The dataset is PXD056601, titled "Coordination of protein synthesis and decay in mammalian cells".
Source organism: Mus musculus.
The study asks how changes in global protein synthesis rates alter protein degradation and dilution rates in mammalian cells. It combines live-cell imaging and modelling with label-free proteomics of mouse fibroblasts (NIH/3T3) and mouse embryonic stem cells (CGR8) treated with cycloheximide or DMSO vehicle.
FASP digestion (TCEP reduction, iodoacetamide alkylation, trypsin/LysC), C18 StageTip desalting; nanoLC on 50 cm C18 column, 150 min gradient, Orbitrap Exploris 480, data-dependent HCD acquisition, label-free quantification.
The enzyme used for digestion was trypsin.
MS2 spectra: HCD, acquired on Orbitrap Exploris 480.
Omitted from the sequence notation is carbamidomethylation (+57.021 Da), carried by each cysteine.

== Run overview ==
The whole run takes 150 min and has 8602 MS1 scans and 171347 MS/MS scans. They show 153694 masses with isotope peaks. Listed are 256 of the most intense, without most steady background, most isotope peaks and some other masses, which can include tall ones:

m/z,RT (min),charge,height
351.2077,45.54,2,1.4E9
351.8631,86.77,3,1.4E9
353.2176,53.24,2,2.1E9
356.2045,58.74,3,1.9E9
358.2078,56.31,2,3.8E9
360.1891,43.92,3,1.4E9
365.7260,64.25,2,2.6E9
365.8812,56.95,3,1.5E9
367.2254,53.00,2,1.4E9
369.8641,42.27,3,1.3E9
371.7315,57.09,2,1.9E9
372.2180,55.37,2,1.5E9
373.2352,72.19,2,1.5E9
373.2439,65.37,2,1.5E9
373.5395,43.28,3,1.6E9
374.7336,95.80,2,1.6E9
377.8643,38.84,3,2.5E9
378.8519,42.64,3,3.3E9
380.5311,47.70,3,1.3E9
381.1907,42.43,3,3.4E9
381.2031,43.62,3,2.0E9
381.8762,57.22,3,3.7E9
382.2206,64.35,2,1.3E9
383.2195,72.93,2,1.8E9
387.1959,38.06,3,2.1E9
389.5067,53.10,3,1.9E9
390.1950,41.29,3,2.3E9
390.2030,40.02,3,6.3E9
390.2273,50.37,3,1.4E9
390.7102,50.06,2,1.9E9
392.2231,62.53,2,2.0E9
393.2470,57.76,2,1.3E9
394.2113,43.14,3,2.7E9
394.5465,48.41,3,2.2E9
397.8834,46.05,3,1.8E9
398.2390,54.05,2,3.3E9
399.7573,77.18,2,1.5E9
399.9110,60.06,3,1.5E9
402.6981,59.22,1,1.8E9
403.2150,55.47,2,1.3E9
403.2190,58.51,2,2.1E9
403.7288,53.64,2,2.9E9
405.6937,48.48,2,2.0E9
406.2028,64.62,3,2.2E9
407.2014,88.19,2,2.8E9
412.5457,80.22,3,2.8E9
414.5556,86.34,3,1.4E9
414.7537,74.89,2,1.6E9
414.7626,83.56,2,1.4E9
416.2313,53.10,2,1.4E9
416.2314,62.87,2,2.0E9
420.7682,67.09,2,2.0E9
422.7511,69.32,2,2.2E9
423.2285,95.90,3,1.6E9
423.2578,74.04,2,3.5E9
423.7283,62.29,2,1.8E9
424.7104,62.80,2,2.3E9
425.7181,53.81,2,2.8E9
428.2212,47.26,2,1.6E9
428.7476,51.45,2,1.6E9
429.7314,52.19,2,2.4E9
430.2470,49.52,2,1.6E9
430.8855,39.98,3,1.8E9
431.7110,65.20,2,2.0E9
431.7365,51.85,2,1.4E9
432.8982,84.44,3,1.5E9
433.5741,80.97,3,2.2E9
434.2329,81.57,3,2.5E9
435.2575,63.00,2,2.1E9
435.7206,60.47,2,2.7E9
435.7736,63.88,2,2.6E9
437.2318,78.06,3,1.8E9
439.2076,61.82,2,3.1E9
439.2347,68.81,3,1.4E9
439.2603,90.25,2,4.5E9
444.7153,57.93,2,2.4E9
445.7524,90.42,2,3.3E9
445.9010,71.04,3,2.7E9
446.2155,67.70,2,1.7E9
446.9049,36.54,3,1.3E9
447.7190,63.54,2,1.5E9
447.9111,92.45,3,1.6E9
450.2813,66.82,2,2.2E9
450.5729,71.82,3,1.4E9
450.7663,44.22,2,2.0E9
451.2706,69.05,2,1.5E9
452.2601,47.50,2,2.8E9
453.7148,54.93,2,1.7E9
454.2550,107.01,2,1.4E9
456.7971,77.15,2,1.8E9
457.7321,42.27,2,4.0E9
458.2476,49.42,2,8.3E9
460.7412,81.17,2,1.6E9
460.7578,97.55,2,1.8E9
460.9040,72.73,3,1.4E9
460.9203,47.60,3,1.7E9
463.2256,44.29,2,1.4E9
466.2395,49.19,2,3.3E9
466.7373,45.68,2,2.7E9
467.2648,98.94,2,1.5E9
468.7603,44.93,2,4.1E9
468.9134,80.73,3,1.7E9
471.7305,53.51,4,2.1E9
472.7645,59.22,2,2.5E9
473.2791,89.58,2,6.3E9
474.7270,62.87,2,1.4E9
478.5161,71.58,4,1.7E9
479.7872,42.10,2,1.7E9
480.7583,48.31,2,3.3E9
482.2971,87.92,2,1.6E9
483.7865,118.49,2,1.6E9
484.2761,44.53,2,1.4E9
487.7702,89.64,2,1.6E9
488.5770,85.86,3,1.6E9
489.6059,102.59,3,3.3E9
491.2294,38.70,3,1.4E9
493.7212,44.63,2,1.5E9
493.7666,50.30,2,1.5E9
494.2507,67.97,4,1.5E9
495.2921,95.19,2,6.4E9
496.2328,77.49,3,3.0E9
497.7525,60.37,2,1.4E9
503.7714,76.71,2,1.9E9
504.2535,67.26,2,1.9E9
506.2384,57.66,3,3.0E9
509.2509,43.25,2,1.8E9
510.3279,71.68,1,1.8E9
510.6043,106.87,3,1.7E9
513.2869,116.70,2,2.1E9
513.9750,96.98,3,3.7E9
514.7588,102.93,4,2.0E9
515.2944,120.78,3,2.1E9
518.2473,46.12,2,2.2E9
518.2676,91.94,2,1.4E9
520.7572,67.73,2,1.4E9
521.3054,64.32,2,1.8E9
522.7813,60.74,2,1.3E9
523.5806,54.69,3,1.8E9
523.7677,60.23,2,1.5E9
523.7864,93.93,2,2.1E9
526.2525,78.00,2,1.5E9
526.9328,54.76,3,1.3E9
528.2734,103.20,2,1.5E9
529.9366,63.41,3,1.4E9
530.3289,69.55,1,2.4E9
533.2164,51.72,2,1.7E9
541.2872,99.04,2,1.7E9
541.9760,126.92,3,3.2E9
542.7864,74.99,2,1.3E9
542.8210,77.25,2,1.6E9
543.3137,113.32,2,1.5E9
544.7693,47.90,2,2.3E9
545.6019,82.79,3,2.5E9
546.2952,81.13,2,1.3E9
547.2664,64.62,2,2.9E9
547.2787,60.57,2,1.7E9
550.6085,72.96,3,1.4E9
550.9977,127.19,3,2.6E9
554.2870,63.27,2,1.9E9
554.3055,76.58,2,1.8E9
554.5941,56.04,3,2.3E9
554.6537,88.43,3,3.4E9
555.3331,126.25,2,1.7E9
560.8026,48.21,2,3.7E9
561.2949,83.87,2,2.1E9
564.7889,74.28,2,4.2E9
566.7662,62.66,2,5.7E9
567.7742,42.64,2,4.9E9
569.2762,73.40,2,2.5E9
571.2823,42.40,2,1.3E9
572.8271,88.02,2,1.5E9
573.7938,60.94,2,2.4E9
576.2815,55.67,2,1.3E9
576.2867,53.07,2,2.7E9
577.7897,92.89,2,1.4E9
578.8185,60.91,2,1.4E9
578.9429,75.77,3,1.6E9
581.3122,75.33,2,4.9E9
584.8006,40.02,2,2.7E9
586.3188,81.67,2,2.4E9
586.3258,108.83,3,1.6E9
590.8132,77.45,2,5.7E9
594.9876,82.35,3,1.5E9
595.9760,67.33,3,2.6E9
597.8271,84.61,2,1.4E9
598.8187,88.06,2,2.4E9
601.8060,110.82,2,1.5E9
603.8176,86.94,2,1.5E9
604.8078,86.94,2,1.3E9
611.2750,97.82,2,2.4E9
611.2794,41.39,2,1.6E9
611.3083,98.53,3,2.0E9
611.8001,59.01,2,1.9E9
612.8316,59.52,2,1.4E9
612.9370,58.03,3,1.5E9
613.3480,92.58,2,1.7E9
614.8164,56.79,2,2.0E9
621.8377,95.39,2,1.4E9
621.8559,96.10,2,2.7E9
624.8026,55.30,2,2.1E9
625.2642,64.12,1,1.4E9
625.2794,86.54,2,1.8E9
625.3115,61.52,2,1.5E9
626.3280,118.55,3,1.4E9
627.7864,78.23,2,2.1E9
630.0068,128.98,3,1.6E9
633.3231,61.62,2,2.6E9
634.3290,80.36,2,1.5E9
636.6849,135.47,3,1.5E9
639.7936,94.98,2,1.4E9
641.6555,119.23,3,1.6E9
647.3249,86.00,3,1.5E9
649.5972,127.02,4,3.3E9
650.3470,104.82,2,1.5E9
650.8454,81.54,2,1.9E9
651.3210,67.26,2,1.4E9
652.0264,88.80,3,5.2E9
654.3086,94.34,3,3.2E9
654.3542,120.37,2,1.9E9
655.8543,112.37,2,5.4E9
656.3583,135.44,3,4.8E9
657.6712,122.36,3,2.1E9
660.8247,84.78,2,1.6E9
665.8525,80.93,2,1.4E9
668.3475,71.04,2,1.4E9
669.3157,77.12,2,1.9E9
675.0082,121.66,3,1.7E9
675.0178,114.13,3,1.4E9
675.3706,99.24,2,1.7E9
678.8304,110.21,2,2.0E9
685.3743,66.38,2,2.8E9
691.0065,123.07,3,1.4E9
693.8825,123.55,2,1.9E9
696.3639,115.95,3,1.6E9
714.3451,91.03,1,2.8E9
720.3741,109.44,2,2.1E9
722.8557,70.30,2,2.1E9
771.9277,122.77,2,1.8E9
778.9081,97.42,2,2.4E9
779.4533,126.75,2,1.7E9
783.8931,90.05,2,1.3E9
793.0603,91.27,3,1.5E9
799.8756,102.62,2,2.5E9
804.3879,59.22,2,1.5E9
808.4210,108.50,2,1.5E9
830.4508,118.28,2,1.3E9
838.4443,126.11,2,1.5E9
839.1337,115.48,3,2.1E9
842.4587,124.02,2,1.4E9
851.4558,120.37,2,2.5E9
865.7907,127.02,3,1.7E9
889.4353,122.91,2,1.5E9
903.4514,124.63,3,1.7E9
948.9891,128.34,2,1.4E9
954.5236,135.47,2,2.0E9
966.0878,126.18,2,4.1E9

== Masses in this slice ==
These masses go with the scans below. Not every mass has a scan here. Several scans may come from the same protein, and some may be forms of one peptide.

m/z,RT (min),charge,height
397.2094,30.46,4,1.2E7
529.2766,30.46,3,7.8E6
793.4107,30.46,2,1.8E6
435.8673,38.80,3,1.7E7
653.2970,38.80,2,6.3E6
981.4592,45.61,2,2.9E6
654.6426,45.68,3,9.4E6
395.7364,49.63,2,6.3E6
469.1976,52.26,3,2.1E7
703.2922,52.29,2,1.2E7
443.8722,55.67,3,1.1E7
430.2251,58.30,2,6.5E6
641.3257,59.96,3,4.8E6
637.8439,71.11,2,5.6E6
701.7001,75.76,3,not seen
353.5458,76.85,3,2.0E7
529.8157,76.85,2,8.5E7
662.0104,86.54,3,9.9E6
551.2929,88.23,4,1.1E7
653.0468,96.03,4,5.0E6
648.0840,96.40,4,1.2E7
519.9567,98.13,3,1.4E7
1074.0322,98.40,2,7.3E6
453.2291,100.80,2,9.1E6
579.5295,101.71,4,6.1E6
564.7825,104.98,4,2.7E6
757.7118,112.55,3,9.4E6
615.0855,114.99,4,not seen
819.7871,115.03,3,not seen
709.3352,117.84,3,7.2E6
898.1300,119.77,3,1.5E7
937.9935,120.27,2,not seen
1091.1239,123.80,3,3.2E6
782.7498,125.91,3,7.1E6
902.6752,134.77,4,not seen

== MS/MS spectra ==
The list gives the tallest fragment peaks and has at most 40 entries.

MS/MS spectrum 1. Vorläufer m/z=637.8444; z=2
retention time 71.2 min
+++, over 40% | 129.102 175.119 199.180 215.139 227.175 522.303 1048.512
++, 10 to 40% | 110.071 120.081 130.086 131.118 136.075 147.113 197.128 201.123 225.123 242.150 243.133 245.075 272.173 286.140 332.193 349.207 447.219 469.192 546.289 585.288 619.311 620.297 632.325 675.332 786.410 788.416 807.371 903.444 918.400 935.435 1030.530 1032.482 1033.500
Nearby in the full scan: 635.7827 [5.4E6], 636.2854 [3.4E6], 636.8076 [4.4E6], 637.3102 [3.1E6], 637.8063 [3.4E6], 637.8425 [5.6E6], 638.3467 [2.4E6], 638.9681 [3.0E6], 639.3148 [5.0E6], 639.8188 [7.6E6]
Annotation: {"147.113": "y1 +K", "349.207": "y3 +TT", "807.371": "y7", "935.435": "y8 +Q", "1048.512": "y9 +L", "227.175": "b2 +II", "129.102": "y1-H2O", "130.086": "y1-NH3", "918.400": "y8-NH3", "199.180": "a2"}
Interpretation: IILQDEDVTTK
Reliability: 99%
Alternative assignments: none
From: Plexin-A1 (Plxna1, P70206)

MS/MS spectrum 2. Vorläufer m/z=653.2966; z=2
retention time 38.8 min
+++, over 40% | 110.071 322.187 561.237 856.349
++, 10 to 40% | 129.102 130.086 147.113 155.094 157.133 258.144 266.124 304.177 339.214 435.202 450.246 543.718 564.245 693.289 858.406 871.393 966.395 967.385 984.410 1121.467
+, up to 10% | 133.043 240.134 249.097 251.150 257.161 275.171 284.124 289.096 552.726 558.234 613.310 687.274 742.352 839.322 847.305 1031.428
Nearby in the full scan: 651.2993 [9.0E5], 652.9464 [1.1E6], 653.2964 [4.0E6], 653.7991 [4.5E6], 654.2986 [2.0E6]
Annotation: {"147.113": "y1 +K", "275.171": "y2 +Q", "435.202": "y3 +C", "564.245": "y4 +E", "693.289": "y5 +E", "856.349": "y6 +Y", "984.410": "y7 +Q", "1121.467": "y8 +H", "561.237": "y8^2", "322.187": "b3 +ALH", "450.246": "b4 +Q", "613.310": "b5 +Y", "742.352": "b6 +E", "871.393": "b7 +E", "1031.428": "b8 +C", "129.102": "y1-H2O", "130.086": "y1-NH3", "257.161": "y2-H2O", "258.144": "y2-NH3", "839.322": "y6-NH3", "966.395": "y7-H2O", "967.385": "y7-NH3", "552.726": "y8-NH3^2", "304.177": "b3-H2O", "157.133": "a2", "251.150": "int LH", "266.124": "int HQ", "289.096": "int CQ", "558.234": "int HQYE", "110.071": "immonium H", "133.043": "immonium C(cam)"}
Interpretation: ALHQYEECQK
Reliability: 99%
Alternative assignments: none
From: Surfeit locus protein 2 (Surf2, P09926)

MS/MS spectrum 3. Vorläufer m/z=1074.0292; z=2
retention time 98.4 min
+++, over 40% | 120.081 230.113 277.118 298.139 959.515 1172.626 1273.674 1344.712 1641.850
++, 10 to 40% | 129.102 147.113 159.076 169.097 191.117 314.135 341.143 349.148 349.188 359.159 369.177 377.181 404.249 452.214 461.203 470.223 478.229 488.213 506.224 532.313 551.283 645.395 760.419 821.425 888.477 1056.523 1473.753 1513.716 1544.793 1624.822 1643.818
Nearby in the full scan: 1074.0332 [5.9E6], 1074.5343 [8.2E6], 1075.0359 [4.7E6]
Annotation: {"147.113": "y1 +K", "404.249": "y4 +GSL", "532.313": "y5 +Q", "645.395": "y6 +L", "760.419": "y7 +D", "888.477": "y8 +Q", "959.515": "y9 +A", "1172.626": "y11 +VN", "1273.674": "y12 +T", "1344.712": "y13 +A", "1473.753": "y14 +E", "1544.793": "y15 +A", "1641.850": "y16 +P", "821.425": "y16^2", "159.076": "b2 +TG", "230.113": "b3 +A", "377.181": "b4 +F", "506.224": "b5 +E", "129.102": "y1-H2O", "1056.523": "y10-NH3", "1624.822": "y16-NH3", "488.213": "b5-H2O", "349.188": "a4", "478.229": "a5", "169.097": "int PA", "277.118": "int FE", "298.139": "int EPA", "369.177": "int PAEA", "470.223": "int PAEAT", "120.081": "immonium F"}
Interpretation: TGAFEPAEATVNAQDLQGSLK
Reliability: 99%
Alternative assignments: none
From: Notchless protein homolog 1 (Nle1, Q8VEJ4)

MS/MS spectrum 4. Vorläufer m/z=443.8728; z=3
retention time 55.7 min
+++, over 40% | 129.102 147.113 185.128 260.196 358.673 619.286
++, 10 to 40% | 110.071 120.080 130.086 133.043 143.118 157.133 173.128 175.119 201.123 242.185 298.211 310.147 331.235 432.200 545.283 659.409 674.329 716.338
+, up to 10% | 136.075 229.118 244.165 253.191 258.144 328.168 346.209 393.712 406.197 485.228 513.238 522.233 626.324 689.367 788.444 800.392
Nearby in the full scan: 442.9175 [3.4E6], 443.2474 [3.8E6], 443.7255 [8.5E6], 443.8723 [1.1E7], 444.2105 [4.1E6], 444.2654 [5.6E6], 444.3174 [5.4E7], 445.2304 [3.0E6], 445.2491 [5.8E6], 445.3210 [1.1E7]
Annotation: {"175.119": "y1 +R", "432.200": "y3 +PC", "545.283": "y4 +L", "674.329": "y5 +E", "406.197": "y6^2 +H", "485.228": "y8^2 +TG", "133.043": "a1", "110.071": "immonium H"}
Interpretation: CSLTGHELPCR
Reliability: 90%
Alternative assignments: none
From: Surfeit locus protein 2 (Surf2, P09926)

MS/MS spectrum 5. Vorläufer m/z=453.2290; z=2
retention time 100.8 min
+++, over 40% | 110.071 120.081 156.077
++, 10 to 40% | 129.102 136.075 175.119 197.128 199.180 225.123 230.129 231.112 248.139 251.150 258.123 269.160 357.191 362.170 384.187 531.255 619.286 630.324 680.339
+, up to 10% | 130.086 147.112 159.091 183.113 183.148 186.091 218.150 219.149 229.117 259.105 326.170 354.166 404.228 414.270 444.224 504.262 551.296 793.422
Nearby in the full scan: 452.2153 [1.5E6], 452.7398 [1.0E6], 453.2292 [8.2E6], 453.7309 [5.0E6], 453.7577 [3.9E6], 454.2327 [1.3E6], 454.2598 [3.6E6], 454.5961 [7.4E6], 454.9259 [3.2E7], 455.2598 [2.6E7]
Annotation: {"156.077": "y1 +H", "269.160": "y2 +L", "384.187": "y3 +D", "531.255": "y4 +F", "630.324": "y5 +V", "251.150": "y2-H2O", "258.123": "b2-H2O", "259.105": "b2-NH3", "357.191": "b3-H2O", "504.262": "b4-H2O", "619.286": "b5-H2O", "248.139": "a2", "444.224": "prec-H2O^2", "229.117": "int DL", "362.170": "int VFD", "110.071": "immonium H", "120.081": "immonium F"}
Interpretation: QFVFDLH
Reliability: 50%
Alternative assignments: QFVFDIH (prob. 50%)
The I/L forms fit the peaks equally well.
From: Plexin-A1 (Plxna1, P70206) (or a close relative)

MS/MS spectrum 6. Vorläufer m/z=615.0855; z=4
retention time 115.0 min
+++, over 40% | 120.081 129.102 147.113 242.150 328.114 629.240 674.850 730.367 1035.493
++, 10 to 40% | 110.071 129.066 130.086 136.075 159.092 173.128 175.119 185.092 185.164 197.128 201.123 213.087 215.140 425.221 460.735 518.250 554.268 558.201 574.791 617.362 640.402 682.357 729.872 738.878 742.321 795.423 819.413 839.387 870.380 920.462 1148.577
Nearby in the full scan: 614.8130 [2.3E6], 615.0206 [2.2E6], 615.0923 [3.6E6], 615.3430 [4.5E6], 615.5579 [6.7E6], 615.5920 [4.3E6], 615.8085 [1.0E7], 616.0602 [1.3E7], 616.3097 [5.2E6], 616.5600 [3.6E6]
Annotation: {"147.113": "y1 +K", "617.362": "y5", "640.402": "b6", "129.102": "y1-H2O", "130.086": "y1-NH3"}
Interpretation: KVVLEAADETTLKELAETLQQK
Reliability: 60%
Alternative assignments: none
From: Putative peptidyl-tRNA hydrolase PTRHD1 (Ptrhd1, D3Z4S3), if the peptide is right
Probably co-isolated: GALPDDTEALQSLIDTHKEFMK, 4+, precursor 615.56. Ions: b2 129.066, b3 242.150, y3 425.221, y4 554.268, y5 682.357, y6 819.413, b9 870.380, y7 920.462, y8 1035.493, y9 1148.577

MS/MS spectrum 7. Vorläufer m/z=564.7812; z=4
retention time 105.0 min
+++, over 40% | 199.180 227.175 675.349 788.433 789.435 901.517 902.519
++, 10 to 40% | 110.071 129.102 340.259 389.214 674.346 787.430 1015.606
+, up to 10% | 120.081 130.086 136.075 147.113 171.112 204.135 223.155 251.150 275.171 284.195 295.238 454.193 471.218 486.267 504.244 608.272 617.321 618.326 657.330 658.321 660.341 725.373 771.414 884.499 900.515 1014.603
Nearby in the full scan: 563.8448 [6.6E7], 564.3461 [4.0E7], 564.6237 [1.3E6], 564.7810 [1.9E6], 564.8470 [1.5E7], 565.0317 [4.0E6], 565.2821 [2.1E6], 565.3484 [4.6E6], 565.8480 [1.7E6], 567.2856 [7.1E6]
Annotation: {"147.113": "y1 +K", "129.102": "y1-H2O", "130.086": "y1-NH3", "110.071": "immonium H"}
Interpretation: LPMTPSKDWLHMDTVELDK
Reliability: 60%
Alternative assignments: none
From: RNA polymerase II-associated protein 1 (Rpap1, Q80TE0), if the peptide is right
Probably co-isolated: ILLLGLDNAGK, 2+, precursor 563.85. Ions: y2 204.135, b2 227.175, y3 275.171, b3 340.259, y4 389.214, y5 504.244, y6 617.321, y7 674.346, y8 787.430, y9 900.515

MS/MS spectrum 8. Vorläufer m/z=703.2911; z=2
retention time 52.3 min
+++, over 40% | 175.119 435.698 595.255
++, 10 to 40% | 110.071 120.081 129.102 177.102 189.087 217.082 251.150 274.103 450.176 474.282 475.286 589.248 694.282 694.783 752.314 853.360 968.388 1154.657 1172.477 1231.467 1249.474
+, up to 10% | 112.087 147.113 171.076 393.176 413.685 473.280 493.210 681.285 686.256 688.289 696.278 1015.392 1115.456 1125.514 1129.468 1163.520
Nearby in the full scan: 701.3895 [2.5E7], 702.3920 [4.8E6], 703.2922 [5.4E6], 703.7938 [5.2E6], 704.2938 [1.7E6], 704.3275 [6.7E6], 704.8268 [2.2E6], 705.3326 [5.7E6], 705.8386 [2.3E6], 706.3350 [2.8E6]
Annotation: {"175.119": "y1 +R", "450.176": "y3 +CD", "435.698": "y6^2 +TYR", "493.210": "y7^2 +D", "595.255": "y9^2 +GF", "217.082": "b2 +SE", "274.103": "b3 +G", "1231.467": "b10", "589.248": "y4-NH3", "752.314": "y5-NH3", "853.360": "y6-NH3", "968.388": "y7-NH3", "1115.456": "y8-NH3", "1172.477": "y9-NH3", "189.087": "a2", "694.282": "prec-H2O^2", "694.783": "prec-NH3^2", "112.087": "immonium R-NH3", "120.081": "immonium F"}
Interpretation: SEGFDTYRCDR
Reliability: 99%
Alternative assignments: none
From: Proliferating cell nuclear antigen (Pcna, P17918)

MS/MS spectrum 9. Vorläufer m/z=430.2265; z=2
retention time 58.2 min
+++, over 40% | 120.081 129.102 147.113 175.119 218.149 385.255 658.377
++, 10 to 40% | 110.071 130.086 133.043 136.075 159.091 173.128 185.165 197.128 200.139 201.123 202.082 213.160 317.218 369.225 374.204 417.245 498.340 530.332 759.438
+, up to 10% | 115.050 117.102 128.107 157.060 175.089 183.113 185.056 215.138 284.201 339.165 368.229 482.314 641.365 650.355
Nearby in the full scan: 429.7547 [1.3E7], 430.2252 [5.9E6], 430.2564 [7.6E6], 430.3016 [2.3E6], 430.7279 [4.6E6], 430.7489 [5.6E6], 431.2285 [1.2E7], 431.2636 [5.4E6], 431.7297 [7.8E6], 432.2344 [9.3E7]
Annotation: {"175.119": "y1 +R", "385.255": "y3 +PL", "498.340": "y4 +L", "202.082": "b2 +SN", "368.229": "y3-NH3", "185.056": "b2-NH3", "133.043": "immonium C(cam)"}
Interpretation: SNCLPLR
Reliability: 98%
Alternative assignments: none
From: Plexin-A1 (Plxna1, P70206) (or a close relative)

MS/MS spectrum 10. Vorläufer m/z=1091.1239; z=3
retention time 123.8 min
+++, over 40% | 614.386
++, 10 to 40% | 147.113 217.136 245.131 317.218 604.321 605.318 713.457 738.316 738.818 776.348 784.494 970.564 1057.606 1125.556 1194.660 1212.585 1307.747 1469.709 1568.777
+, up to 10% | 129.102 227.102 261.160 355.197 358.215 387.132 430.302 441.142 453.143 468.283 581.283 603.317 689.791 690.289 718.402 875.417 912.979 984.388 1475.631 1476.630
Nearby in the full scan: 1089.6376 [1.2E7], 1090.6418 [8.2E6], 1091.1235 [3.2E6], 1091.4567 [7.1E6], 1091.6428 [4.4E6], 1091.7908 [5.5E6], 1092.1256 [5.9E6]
Annotation: {"984.388": "y9", "689.791": "y13^2", "1475.631": "y14 +P", "738.316": "y14^2", "453.143": "b3 +CEY", "690.289": "y13^2 13C", "738.818": "y14^2 13C", "1476.630": "y14 13C"}
Interpretation: CEYLMELMTPAACPEPPPEAPSDGDHDEL
Reliability: 60%
Alternative assignments: none
From: Glucosidase 2 subunit beta (Prkcsh, O08795), if the peptide is right
Probably co-isolated: MLISSEDVLHSWAVPSLGLK, 2+, precursor 1091.58. Ions: y1 147.113, b2 245.131, y3 317.218, b3 358.215, y4 430.302, y6 614.386, y7 713.457, b7 776.348, y8 784.494, b8 875.417, y9 970.564, y10 1057.606, b10 1125.556, y11 1194.660, b11 1212.585, y12 1307.747, b13 1469.709, b14 1568.777

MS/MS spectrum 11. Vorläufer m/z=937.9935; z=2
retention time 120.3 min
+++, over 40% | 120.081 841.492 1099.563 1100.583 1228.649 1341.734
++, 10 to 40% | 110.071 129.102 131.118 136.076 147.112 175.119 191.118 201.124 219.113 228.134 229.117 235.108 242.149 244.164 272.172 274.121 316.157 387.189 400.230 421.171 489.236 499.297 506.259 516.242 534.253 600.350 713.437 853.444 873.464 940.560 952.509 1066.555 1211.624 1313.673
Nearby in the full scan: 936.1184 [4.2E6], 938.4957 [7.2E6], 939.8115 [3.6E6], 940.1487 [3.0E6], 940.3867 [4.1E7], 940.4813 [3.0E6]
Annotation: {"175.119": "y1 +R", "272.172": "y2 +P", "400.230": "y3 +Q", "499.297": "y4 +V", "600.350": "y5 +T", "713.437": "y6 +L", "841.492": "y7 +Q", "940.560": "y8 +V", "1100.583": "y9 +C", "1228.649": "y10 +Q", "1341.734": "y11 +L", "219.113": "b2 +FA", "421.171": "b4 +SD", "534.253": "b5 +L", "1211.624": "y10-NH3", "516.242": "b5-H2O", "191.118": "a2", "506.259": "a5", "201.124": "int TV", "228.134": "int VQ", "229.117": "int DL", "242.149": "int LQ", "387.189": "int ASDL", "120.081": "immonium F"}
Interpretation: FASDLLQCVQLTVQPR
Reliability: 99%
Alternative assignments: none
From: Plexin-A1 (Plxna1, P70206)

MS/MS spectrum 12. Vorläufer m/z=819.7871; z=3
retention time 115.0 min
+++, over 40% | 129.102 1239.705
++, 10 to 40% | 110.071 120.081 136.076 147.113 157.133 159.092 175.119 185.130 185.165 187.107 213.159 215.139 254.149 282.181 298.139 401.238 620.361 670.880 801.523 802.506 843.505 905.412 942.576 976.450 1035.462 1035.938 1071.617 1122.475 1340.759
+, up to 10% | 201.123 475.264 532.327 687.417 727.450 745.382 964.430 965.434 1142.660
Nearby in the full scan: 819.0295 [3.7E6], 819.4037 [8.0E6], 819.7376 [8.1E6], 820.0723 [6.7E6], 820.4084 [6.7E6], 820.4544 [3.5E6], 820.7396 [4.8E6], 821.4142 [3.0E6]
Annotation: {"147.113": "y1 +K", "129.102": "y1-H2O"}
Interpretation: KVVLEAADETTLKELAETLQQK
Reliability: 60%
Alternative assignments: none
From: Putative peptidyl-tRNA hydrolase PTRHD1 (Ptrhd1, D3Z4S3), if the peptide is right

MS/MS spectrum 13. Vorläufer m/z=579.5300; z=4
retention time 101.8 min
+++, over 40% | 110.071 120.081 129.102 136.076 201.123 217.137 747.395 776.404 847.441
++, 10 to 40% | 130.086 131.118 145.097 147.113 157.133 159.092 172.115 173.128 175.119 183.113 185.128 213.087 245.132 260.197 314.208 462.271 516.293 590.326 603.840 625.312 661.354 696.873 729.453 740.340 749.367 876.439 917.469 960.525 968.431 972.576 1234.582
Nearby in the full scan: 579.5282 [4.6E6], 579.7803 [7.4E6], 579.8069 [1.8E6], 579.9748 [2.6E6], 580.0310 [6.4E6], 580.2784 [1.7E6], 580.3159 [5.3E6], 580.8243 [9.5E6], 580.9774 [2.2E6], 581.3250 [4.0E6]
Annotation: {"175.119": "y1 +R", "625.312": "y5", "740.340": "y6 +D", "968.431": "y8 +PM", "201.123": "a2", "110.071": "immonium H", "120.081": "immonium F", "136.076": "immonium Y"}
Interpretation: EVPDYLDHIKHPMDFATMR
Reliability: 60%
Alternative assignments: none
From: Bromodomain-containing protein 1 (Brd1, G5E8P1), if the peptide is right

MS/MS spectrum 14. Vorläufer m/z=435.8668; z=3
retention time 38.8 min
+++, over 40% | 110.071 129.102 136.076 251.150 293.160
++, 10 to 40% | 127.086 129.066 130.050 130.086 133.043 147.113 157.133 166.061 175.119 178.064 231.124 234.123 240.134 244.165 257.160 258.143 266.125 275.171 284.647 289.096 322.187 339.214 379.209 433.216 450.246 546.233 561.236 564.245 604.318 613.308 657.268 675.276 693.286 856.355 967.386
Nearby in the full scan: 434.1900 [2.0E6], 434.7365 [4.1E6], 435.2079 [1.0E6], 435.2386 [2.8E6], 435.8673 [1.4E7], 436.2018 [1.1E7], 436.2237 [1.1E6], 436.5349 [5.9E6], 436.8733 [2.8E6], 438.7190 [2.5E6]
Same neutral mass as scan 2, at another charge and at about the same time. The peaks in common include scan 2's b4, b5, y1, y2, y4, y5, y6 and y8^2.
Annotation: {"147.113": "y1 +K", "275.171": "y2 +Q", "564.245": "y4 +EC", "693.286": "y5 +E", "856.355": "y6 +Y", "561.236": "y8^2 +HQ", "322.187": "b3 +ALH", "450.246": "b4 +Q", "613.308": "b5 +Y", "129.102": "y1-H2O", "130.086": "y1-NH3", "257.160": "y2-H2O", "258.143": "y2-NH3", "546.233": "y4-H2O", "675.276": "y5-H2O", "967.386": "y7-NH3", "433.216": "b4-NH3", "157.133": "a2", "251.150": "int LH", "266.125": "int HQ", "289.096": "int CQ", "379.209": "int LHQ", "110.071": "immonium H", "133.043": "immonium C(cam)", "136.076": "immonium Y"}
Interpretation: ALHQYEECQK
Reliability: 99%
Alternative assignments: none
From: Surfeit locus protein 2 (Surf2, P09926)

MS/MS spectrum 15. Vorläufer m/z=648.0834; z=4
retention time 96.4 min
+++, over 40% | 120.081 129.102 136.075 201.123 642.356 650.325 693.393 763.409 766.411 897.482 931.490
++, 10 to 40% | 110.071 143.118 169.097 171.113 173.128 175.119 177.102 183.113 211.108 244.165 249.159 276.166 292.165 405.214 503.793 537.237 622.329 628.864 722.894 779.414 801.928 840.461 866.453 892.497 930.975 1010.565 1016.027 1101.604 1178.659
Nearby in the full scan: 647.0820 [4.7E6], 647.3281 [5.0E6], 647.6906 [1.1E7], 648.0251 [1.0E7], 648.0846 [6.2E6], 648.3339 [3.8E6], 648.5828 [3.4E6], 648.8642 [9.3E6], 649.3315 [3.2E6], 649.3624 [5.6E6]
Annotation: {"175.119": "y1 +R", "503.793": "y9^2", "628.864": "y11^2 +HL", "722.894": "y13^2 +GM", "766.411": "y14^2 +S", "801.928": "y15^2 +A", "866.453": "y16^2 +E", "930.975": "y17^2 +E", "1016.027": "y19^2 +GL", "892.497": "y8-NH3", "211.108": "b2-H2O", "201.123": "a2", "110.071": "immonium H"}
Interpretation: EVESIGLEEASGMHLPERPIAAPR with an M+1 precursor
Reliability: 90%
Alternative assignments: none
From: Bromodomain-containing protein 1 (Brd1, G5E8P1)

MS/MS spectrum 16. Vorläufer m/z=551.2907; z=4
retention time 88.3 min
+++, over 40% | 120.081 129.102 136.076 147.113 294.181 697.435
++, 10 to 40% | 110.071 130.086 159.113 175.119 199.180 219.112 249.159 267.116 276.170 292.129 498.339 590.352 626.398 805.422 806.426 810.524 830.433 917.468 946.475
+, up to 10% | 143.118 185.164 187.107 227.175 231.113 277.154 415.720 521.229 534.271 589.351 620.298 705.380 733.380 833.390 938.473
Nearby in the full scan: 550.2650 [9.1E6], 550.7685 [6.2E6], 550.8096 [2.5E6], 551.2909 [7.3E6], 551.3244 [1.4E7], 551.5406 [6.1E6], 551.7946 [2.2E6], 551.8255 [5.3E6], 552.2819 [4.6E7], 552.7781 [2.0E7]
Annotation: {"175.119": "y1 +R", "833.390": "y6", "946.475": "y7 +I", "227.175": "b2 +II", "199.180": "a2"}
Interpretation: IILQDEDVTTKIDNDWKR
Reliability: 60%
Alternative assignments: none
From: Plexin-A1 (Plxna1, P70206), if the peptide is right

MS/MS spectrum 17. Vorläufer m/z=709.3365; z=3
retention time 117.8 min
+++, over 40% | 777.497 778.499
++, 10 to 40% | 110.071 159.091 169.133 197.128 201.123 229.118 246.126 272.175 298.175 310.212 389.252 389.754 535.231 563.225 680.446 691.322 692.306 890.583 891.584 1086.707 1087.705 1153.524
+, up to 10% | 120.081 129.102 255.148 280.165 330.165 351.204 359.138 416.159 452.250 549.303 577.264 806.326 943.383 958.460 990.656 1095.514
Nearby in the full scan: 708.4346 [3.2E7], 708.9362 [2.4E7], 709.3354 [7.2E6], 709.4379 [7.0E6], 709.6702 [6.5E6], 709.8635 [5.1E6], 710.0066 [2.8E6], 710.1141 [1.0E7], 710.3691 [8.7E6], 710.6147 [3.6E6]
Annotation: {"806.326": "y6", "943.383": "y7 +H", "1153.524": "y9 +PL", "577.264": "y9^2", "272.175": "a2", "110.071": "immonium H", "159.091": "immonium W"}
Interpretation: WITGLSWEPLHMNPECR
Reliability: 60%
Alternative assignments: none
From: Notchless protein homolog 1 (Nle1, Q8VEJ4), if the peptide is right

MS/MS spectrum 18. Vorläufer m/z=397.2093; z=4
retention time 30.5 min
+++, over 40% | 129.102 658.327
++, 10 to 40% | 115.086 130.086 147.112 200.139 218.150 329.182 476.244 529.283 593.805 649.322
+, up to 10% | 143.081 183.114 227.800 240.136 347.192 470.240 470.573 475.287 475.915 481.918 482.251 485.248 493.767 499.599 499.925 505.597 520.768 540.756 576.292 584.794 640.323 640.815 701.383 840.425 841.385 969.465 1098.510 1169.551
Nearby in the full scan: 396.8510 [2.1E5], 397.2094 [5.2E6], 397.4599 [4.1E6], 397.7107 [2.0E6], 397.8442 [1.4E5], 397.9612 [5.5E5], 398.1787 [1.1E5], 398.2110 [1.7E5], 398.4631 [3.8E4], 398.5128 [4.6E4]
Annotation: {"147.112": "y1 +K", "218.150": "y2 +A", "347.192": "y3 +E", "475.287": "y4 +K", "701.383": "y6 +PE", "493.767": "y8^2 +ER", "529.283": "y9^2 +A", "593.805": "y10^2 +E", "658.327": "y11^2 +E", "481.918": "y12^3 +K", "505.597": "y13^3 +A", "143.081": "b2 +AA", "129.102": "y1-H2O", "130.086": "y1-NH3", "200.139": "y2-H2O", "329.182": "y3-H2O", "485.248": "y8-NH3^2", "520.768": "y9-NH3^2", "649.322": "y11-H2O^2", "115.086": "a2", "482.251": "y12^3 13C"}
Interpretation: AAKEEAERPEKEAK
Reliability: 99%
Alternative assignments: none
From: Glucosidase 2 subunit beta (Prkcsh, O08795)

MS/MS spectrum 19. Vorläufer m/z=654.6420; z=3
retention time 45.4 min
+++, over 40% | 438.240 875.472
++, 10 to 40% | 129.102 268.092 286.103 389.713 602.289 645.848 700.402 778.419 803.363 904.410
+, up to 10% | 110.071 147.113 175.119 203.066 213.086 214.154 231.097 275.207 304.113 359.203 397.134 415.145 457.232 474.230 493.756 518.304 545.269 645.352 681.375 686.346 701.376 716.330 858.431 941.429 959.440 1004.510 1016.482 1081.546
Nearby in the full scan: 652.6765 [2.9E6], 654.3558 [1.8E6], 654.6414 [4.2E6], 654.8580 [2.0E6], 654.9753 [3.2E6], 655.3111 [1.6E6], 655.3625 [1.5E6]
Annotation: {"175.119": "y1 +R", "359.203": "y3 +SP", "474.230": "y4 +D", "545.269": "y5 +A", "602.289": "y6 +G", "716.330": "y7 +N", "803.363": "y8 +S", "904.410": "y9 +T", "686.346": "b7", "959.440": "b10 +N[+0.9840]GT", "941.429": "b10-H2O"}
Interpretation: KGTENGVN[+0.9840]GTVTSNGADSPR
Reliability: 90%
Alternative assignments: none
From: Translocating chain-associated membrane protein 1 (Tram1, Q91V04)

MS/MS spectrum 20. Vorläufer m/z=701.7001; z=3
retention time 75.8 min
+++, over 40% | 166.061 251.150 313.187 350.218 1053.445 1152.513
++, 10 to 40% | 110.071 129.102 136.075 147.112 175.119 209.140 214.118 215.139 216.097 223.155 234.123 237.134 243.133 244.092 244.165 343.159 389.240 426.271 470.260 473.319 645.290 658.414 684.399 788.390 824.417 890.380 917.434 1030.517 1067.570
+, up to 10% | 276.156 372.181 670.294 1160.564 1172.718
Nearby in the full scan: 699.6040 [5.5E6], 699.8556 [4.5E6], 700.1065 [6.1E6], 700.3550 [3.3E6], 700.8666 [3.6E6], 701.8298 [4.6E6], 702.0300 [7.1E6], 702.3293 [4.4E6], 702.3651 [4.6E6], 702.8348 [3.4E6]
Annotation: {"147.112": "y1 +K", "244.165": "y2 +P", "470.260": "y4 +PE", "1067.570": "y11", "824.417": "y17^2", "244.092": "b2 +NE", "343.159": "b3 +V", "129.102": "y1-H2O", "216.097": "a2", "110.071": "immonium H"}
Interpretation: NEVLPSTHGTPASASALPEPK
Reliability: 90%
Alternative assignments: none
From: Bromodomain-containing protein 1 (Brd1, G5E8P1)
Probably co-isolated: IHVYGYSMGYGR, 2+, precursor 701.83. Ions: y1 175.119, b2 251.150, b3 350.218, y6 670.294, y8 890.380, y9 1053.445, y10 1152.513

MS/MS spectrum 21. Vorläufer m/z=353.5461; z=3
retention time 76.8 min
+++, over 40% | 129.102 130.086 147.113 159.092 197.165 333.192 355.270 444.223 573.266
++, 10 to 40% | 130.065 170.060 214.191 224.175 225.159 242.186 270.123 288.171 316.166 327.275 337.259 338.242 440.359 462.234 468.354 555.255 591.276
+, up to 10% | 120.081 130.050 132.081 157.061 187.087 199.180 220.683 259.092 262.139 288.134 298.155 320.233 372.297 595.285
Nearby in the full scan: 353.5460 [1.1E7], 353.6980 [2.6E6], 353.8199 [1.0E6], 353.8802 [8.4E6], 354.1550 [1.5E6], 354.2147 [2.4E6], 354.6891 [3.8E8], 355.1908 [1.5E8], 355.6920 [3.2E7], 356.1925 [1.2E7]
Annotation: {"147.113": "y1 +K", "333.192": "y2 +W", "462.234": "y3 +E", "591.276": "y4 +E", "242.186": "b2 +KI", "355.270": "b3 +L", "468.354": "b4 +I", "129.102": "y1-H2O", "130.086": "y1-NH3", "316.166": "y2-NH3", "444.223": "y3-H2O", "573.266": "y4-H2O", "224.175": "b2-H2O", "225.159": "b2-NH3", "337.259": "b3-H2O", "338.242": "b3-NH3", "214.191": "a2", "327.275": "a3", "440.359": "a4", "259.092": "int EE", "159.092": "immonium W"}
Interpretation: KILIEEWK
Reliability: 99%
Alternative assignments: none
From: Glucosidase 2 subunit beta (Prkcsh, O08795)

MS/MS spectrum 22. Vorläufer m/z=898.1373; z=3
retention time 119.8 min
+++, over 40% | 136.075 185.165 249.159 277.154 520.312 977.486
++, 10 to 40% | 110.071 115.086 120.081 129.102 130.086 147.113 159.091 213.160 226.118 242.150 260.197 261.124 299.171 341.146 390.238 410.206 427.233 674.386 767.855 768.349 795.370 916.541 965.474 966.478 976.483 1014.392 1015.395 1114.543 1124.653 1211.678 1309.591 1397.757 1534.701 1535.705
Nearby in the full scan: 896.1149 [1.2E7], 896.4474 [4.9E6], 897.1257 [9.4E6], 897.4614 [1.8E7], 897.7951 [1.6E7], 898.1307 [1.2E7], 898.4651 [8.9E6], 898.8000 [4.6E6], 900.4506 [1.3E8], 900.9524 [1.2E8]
Annotation: {"1124.653": "y10", "1211.678": "y11 +S", "1397.757": "y12 +W", "213.160": "b2 +LV", "185.165": "a2", "120.081": "immonium F", "159.091": "immonium W"}
Interpretation: LVSGSDDFTLFLWSPAEDKKPLAR
Reliability: 60%
Alternative assignments: none
From: Notchless protein homolog 1 (Nle1, Q8VEJ4), if the peptide is right

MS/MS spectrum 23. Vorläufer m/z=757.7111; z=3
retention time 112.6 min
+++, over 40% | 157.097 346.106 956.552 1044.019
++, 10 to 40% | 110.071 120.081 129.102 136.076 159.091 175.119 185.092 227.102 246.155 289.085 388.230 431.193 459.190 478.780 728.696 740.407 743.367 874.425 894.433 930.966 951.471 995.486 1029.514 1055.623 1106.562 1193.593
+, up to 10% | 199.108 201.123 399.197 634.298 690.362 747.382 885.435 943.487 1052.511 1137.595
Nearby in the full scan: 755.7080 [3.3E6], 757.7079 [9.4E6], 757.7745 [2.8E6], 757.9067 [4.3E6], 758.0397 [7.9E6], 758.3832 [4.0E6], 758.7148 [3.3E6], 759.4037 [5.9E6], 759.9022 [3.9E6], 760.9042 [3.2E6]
Annotation: {"175.119": "y1 +R", "388.230": "y3 +NV", "634.298": "y5 +MD", "747.382": "y6 +I", "951.471": "y8 +GF", "1193.593": "y10 +EI", "874.425": "y15^2", "930.966": "y16^2 +L", "995.486": "y17^2 +E", "1044.019": "y18^2 +P", "728.696": "y19^3 +P", "185.092": "b2 +SP", "157.097": "a2", "199.108": "int PE-CO", "227.102": "int PE", "120.081": "immonium F"}
Interpretation: SPPELGERPDEIGFIMDNVR
Reliability: 90%
Alternative assignments: none
From: Plexin-A1 (Plxna1, P70206)

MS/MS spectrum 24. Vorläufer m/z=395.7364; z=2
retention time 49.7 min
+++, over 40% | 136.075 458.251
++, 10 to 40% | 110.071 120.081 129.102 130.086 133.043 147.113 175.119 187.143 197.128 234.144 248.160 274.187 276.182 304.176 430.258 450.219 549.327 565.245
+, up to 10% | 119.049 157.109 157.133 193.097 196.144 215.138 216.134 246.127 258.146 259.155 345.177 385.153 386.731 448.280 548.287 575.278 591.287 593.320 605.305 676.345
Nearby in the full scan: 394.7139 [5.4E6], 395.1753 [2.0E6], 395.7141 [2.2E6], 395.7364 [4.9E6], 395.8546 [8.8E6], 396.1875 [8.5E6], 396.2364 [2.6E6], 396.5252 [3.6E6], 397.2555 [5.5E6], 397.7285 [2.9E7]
Annotation: {"147.113": "y1 +K", "248.160": "y2 +T", "448.280": "y4 +SL", "549.327": "y5 +T", "129.102": "y1-H2O", "130.086": "y1-NH3", "430.258": "y4-H2O", "386.731": "prec-H2O^2"}
Interpretation: QLTSLTK
Reliability: 60%
Alternative assignments: KDVTLSK (prob. 35%)
More than one peptide fits the precursor and some of the fragments.
From: Surfeit locus protein 2 (Surf2, P09926), if the peptide is right

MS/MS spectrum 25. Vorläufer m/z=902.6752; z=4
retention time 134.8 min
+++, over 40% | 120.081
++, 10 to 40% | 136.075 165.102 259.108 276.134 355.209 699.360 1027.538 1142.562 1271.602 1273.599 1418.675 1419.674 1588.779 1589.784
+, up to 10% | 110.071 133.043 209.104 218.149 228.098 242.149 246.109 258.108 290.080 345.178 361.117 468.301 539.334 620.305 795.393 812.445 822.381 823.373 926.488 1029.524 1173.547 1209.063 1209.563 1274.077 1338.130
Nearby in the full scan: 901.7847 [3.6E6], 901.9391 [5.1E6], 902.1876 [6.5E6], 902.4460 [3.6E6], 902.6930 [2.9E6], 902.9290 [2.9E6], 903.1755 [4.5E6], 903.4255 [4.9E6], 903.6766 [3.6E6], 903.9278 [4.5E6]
Annotation: no ion series assigned
Interpretation: no confident match
Seems to contain ions of: FQSSAVM[+15.9949]ALQEACEAYLVGLFEDTNLCAIHAK, 4+, precursor 901.43. Ions: y2 218.149, b2 276.134, y3 355.209, y5 539.334, b6 620.305, y6 699.360, y7 812.445, y8 926.488, y9 1027.538, y10 1142.562, y11 1271.602, y12 1418.675, y14 1588.779

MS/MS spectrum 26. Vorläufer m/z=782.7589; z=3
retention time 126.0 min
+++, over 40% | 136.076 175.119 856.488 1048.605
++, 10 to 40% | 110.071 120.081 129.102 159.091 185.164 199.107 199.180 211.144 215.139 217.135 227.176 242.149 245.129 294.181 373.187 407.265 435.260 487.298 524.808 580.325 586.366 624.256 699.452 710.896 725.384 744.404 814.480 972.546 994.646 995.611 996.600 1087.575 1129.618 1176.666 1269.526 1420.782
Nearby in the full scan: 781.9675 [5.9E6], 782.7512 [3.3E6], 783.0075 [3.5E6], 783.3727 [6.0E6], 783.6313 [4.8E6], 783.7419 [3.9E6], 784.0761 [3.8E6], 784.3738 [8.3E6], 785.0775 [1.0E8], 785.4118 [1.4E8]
Annotation: {"175.119": "y1 +R", "725.384": "y5", "1048.605": "y8 +PLI", "524.808": "y8^2", "1176.666": "y9 +Q", "1420.782": "y11 +PF", "710.896": "y11^2", "580.325": "y9-NH3^2", "435.260": "b4-H2O", "199.107": "a2", "199.180": "int LL-CO", "211.144": "int PL", "217.135": "int PF-CO", "227.176": "int LL", "245.129": "int PF", "373.187": "int PFQ", "110.071": "immonium H", "120.081": "immonium F", "136.076": "immonium Y", "159.091": "immonium W"}
Interpretation: EPLLATDWPFQPLIHLYHR
Reliability: 75%
Alternative assignments: none
From: RNA polymerase II-associated protein 1 (Rpap1, Q80TE0), if the peptide is right

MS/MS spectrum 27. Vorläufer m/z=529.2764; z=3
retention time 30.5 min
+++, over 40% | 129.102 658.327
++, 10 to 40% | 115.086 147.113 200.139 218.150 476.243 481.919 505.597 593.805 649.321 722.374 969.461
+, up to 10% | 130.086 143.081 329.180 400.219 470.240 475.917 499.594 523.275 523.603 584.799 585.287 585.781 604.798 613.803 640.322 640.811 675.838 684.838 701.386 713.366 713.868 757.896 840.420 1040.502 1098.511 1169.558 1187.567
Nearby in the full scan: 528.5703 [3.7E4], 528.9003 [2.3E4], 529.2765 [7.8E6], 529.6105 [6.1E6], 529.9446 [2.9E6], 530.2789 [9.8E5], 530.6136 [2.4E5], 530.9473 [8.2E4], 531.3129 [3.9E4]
Same neutral mass as scan 18, at another charge and at about the same time. The peaks in common include scan 18's b2, y1, y2, y6, y10^2, y11^2, y12^3 and y13^3.
Annotation: {"147.113": "y1 +K", "218.150": "y2 +A", "701.386": "y6", "593.805": "y10^2", "658.327": "y11^2 +E", "722.374": "y12^2 +K", "481.919": "y12^3", "757.896": "y13^2 +A", "505.597": "y13^3", "143.081": "b2 +AA", "400.219": "b4 +KE", "684.838": "b12^2", "129.102": "y1-H2O", "130.086": "y1-NH3", "200.139": "y2-H2O", "329.180": "y3-H2O", "584.799": "y10-H2O^2", "585.287": "y10-NH3^2", "649.321": "y11-H2O^2", "713.366": "y12-H2O^2", "713.868": "y12-NH3^2", "675.838": "b12-H2O^2", "115.086": "a2", "523.275": "prec-H2O^3", "523.603": "prec-NH3^3"}
Interpretation: AAKEEAERPEKEAK
Reliability: 99%
Alternative assignments: none
From: Glucosidase 2 subunit beta (Prkcsh, O08795)

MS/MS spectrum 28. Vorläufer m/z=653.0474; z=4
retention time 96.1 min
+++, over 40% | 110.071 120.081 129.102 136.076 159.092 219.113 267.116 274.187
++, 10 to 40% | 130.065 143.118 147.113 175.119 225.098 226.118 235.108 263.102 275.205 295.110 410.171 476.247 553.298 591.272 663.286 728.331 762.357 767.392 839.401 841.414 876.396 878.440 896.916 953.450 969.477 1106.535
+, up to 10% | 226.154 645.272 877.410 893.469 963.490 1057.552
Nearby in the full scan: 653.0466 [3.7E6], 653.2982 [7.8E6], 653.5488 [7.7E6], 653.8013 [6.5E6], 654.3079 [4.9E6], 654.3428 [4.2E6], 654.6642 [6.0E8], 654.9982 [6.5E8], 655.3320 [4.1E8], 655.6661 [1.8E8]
Annotation: {"175.119": "y1 +R", "274.187": "y2 +V", "476.247": "y4 +SD", "591.272": "y5 +D", "728.331": "y6 +H", "841.414": "y7 +I", "969.477": "y8 +Q", "1106.535": "y9 +H", "839.401": "y14^2", "896.916": "y15^2 +D", "953.450": "y16^2 +L", "295.110": "b2 +YM", "267.116": "a2", "235.108": "int FD-CO", "263.102": "int FD", "410.171": "int FDF", "110.071": "immonium H", "120.081": "immonium F", "136.076": "immonium Y"}
Interpretation: YMFDFLDEQADKHQIHDSDVR
Reliability: 99%
Alternative assignments: none
From: Plexin-A1 (Plxna1, P70206)
Probably co-isolated: HSFFSGVNWQDVYDKK, 3+, precursor 652.98. Ions: y1 147.113, b2 225.098, y4 553.298, b6 663.286, b7 762.357, y6 767.392, b8 876.396

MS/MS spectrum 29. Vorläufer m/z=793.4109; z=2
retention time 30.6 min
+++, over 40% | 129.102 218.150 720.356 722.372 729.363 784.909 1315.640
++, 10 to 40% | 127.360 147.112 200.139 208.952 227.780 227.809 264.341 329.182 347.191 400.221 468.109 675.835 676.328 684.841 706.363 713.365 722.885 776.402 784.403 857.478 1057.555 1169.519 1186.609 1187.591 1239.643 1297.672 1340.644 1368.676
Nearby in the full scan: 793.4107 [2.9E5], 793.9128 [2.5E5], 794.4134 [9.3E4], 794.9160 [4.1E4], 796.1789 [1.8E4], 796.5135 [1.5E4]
The same neutral mass as scan 27, in a different charge state and at about the same time. Recurring here: that scan's b4, b12^2, y1, y2 and y12^2.
Annotation: {"147.112": "y1 +K", "218.150": "y2 +A", "347.191": "y3 +E", "857.478": "y7", "1057.555": "y9 +AE", "1186.609": "y10 +E", "1315.640": "y11 +E", "722.372": "y12^2 +K", "400.221": "b4", "1239.643": "b11", "1368.676": "b12 +E", "684.841": "b12^2", "720.356": "b13^2 +A", "129.102": "y1-H2O", "200.139": "y2-H2O", "329.182": "y3-H2O", "713.365": "y12-H2O^2", "675.835": "b12-H2O^2", "676.328": "b12-NH3^2", "784.403": "prec-H2O^2", "784.909": "prec-NH3^2"}
Interpretation: AAKEEAERPEKEAK
Reliability: 99%
Alternative assignments: none
From: Glucosidase 2 subunit beta (Prkcsh, O08795)

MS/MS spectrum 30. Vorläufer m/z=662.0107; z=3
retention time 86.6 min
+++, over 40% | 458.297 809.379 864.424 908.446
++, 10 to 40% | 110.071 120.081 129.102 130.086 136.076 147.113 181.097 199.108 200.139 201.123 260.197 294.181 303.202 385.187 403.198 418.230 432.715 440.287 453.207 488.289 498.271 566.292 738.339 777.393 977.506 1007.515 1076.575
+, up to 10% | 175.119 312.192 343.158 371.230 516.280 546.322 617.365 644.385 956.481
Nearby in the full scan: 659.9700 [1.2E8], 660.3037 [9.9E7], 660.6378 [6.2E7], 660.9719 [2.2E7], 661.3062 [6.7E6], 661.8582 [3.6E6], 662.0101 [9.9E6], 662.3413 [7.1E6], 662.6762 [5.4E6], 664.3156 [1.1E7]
Annotation: {"147.113": "y1 +K", "303.202": "y3 +GV", "418.230": "y4 +N[+0.9840]", "546.322": "y5 +K", "617.365": "y6 +A", "777.393": "y7 +C", "864.424": "y8 +S", "432.715": "y8^2", "977.506": "y9 +I", "1076.575": "y10 +V", "453.207": "b4", "566.292": "b5 +I", "738.339": "b7 +GD", "809.379": "b8 +A", "908.446": "b9 +V", "1007.515": "b10 +V", "129.102": "y1-H2O", "130.086": "y1-NH3", "201.123": "a2", "200.139": "int AK", "343.158": "int GDAV", "110.071": "immonium H"}
Interpretation: DLSHIGDAVVISCAKN[+0.9840]GVK
Reliability: 98%
Alternative assignments: none
From: Proliferating cell nuclear antigen (Pcna, P17918)

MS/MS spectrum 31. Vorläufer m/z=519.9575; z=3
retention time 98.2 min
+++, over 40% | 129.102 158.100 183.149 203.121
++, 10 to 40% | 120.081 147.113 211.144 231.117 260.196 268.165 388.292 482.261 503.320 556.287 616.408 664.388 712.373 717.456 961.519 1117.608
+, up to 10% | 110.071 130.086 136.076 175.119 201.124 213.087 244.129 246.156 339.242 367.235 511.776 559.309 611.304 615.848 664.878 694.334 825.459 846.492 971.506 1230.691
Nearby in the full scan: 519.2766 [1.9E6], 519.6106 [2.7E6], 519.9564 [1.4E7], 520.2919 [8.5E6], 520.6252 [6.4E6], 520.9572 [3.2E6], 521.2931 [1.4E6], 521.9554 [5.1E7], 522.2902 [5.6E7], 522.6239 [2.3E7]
Annotation: {"147.113": "y1 +K", "260.196": "y2 +L", "388.292": "y3 +K", "503.320": "y4 +D", "616.408": "y5 +I", "717.456": "y6 +T", "846.492": "y7 +E", "961.519": "y8 +D", "1117.608": "y10 +GV", "559.309": "y10^2", "1230.691": "y11 +L", "615.848": "y11^2", "231.117": "b2 +MV", "712.373": "b7", "129.102": "y1-H2O", "130.086": "y1-NH3", "203.121": "a2", "183.149": "int PL-CO", "211.144": "int PL", "244.129": "int DK", "268.165": "int PLG", "367.235": "int VPLG", "482.261": "int PLGVD", "611.304": "int PLGVDE"}
Interpretation: MVPLGVDETIDKLK
Reliability: 99%
Alternative assignments: none
From: Bromodomain-containing protein 1 (Brd1, G5E8P1)

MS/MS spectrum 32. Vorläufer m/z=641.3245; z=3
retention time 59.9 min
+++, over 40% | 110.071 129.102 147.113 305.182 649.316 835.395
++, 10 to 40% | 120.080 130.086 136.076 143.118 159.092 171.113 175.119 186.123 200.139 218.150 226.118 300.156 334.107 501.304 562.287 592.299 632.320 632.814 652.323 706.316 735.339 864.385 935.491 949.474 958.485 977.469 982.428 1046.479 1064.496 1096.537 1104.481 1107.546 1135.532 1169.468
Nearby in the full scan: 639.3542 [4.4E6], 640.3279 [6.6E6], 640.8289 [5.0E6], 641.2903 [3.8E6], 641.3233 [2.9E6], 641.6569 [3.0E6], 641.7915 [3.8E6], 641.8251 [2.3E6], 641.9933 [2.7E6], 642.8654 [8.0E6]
Annotation: no ion series assigned
Interpretation: no peptide assigned
Seems to contain ions of: LGEM[+15.9949]WSEQSAK, 2+, precursor 641.29. Ions: y1 147.113, b2 171.113, y2 218.150, b3 300.156, y3 305.182, y5 562.287, y6 649.316, y7 835.395, y8 982.428

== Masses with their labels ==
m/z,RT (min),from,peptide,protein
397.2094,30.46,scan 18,AAKEEAERPEKEAK,Prkcsh
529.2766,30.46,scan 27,AAKEEAERPEKEAK,Prkcsh
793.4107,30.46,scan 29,AAKEEAERPEKEAK,Prkcsh
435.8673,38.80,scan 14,ALHQYEECQK,Surf2
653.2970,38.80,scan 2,ALHQYEECQK,Surf2
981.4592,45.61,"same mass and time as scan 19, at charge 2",KGTENGVN[+0.9840]GTVTSNGADSPR,Tram1
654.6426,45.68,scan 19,KGTENGVN[+0.9840]GTVTSNGADSPR,Tram1
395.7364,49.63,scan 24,QLTSLTK (uncertain),"Surf2, if the peptide is right"
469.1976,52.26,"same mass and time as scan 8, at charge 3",SEGFDTYRCDR,Pcna
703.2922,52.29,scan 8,SEGFDTYRCDR,Pcna
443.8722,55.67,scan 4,CSLTGHELPCR,Surf2
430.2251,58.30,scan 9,SNCLPLR,Plxna1 (or a close relative)
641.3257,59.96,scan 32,unassigned,-
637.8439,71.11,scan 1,IILQDEDVTTK,Plxna1
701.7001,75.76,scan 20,NEVLPSTHGTPASASALPEPK,Brd1
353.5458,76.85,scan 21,KILIEEWK,Prkcsh
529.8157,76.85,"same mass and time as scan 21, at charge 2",KILIEEWK,Prkcsh
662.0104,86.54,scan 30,DLSHIGDAVVISCAKN[+0.9840]GVK,Pcna
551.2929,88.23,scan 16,IILQDEDVTTKIDNDWKR (uncertain),"Plxna1, if the peptide is right"
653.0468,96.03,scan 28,YMFDFLDEQADKHQIHDSDVR,Plxna1
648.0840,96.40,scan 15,EVESIGLEEASGMHLPERPIAAPR with an M+1 precursor,Brd1
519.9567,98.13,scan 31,MVPLGVDETIDKLK,Brd1
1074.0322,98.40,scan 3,TGAFEPAEATVNAQDLQGSLK,Nle1
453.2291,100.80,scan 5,QFVFDLH (I or L uncertain),Plxna1 (or a close relative)
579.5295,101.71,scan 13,EVPDYLDHIKHPMDFATMR (uncertain),"Brd1, if the peptide is right"
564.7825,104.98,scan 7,LPMTPSKDWLHMDTVELDK (uncertain),"Rpap1, if the peptide is right"
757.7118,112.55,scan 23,SPPELGERPDEIGFIMDNVR,Plxna1
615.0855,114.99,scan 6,KVVLEAADETTLKELAETLQQK (uncertain),"Ptrhd1, if the peptide is right"
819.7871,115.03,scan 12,KVVLEAADETTLKELAETLQQK (uncertain),"Ptrhd1, if the peptide is right"
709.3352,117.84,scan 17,WITGLSWEPLHMNPECR (uncertain),"Nle1, if the peptide is right"
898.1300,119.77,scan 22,LVSGSDDFTLFLWSPAEDKKPLAR (uncertain),"Nle1, if the peptide is right"
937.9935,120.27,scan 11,FASDLLQCVQLTVQPR,Plxna1
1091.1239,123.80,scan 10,CEYLMELMTPAACPEPPPEAPSDGDHDEL (uncertain),"Prkcsh, if the peptide is right"
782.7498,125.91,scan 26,EPLLATDWPFQPLIHLYHR (uncertain),"Rpap1, if the peptide is right"
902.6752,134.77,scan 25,unassigned,-

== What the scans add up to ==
- Scans 1, 5, 9, 11, 23 and 28: 6 peptides of Plexin-A1 (Plxna1, P70206). These scans cover residues 554-569, 1113-1132, 1564-1574, 1715-1735, 1740-1746 and 1756-1762 of its 1894 residues. 2 of the peptides could also come from a close relative. Scan 16 may belong here too.
- Scans 2, 4 and 14: 2 peptides of Surfeit locus protein 2 (Surf2, P09926). These scans cover residues 29-39 and 109-118 of its 257 residues. Scan 24 may belong here too.
- Scans 8 and 30: 2 peptides of Proliferating cell nuclear antigen (Pcna, P17918). These scans cover residues 54-64 and 150-168 of its 261 residues.
- Scans 15, 20 and 31: 3 peptides of Bromodomain-containing protein 1 (Brd1, G5E8P1). These scans cover residues 101-121, 669-692 and 1006-1019 of its 1058 residues. Scan 13 may belong here too.
- Scans 18, 21, 27 and 29: 2 peptides of Glucosidase 2 subunit beta (Prkcsh, O08795). These scans cover residues 142-149 and 178-191 of its 521 residues. Scan 10 may belong here too.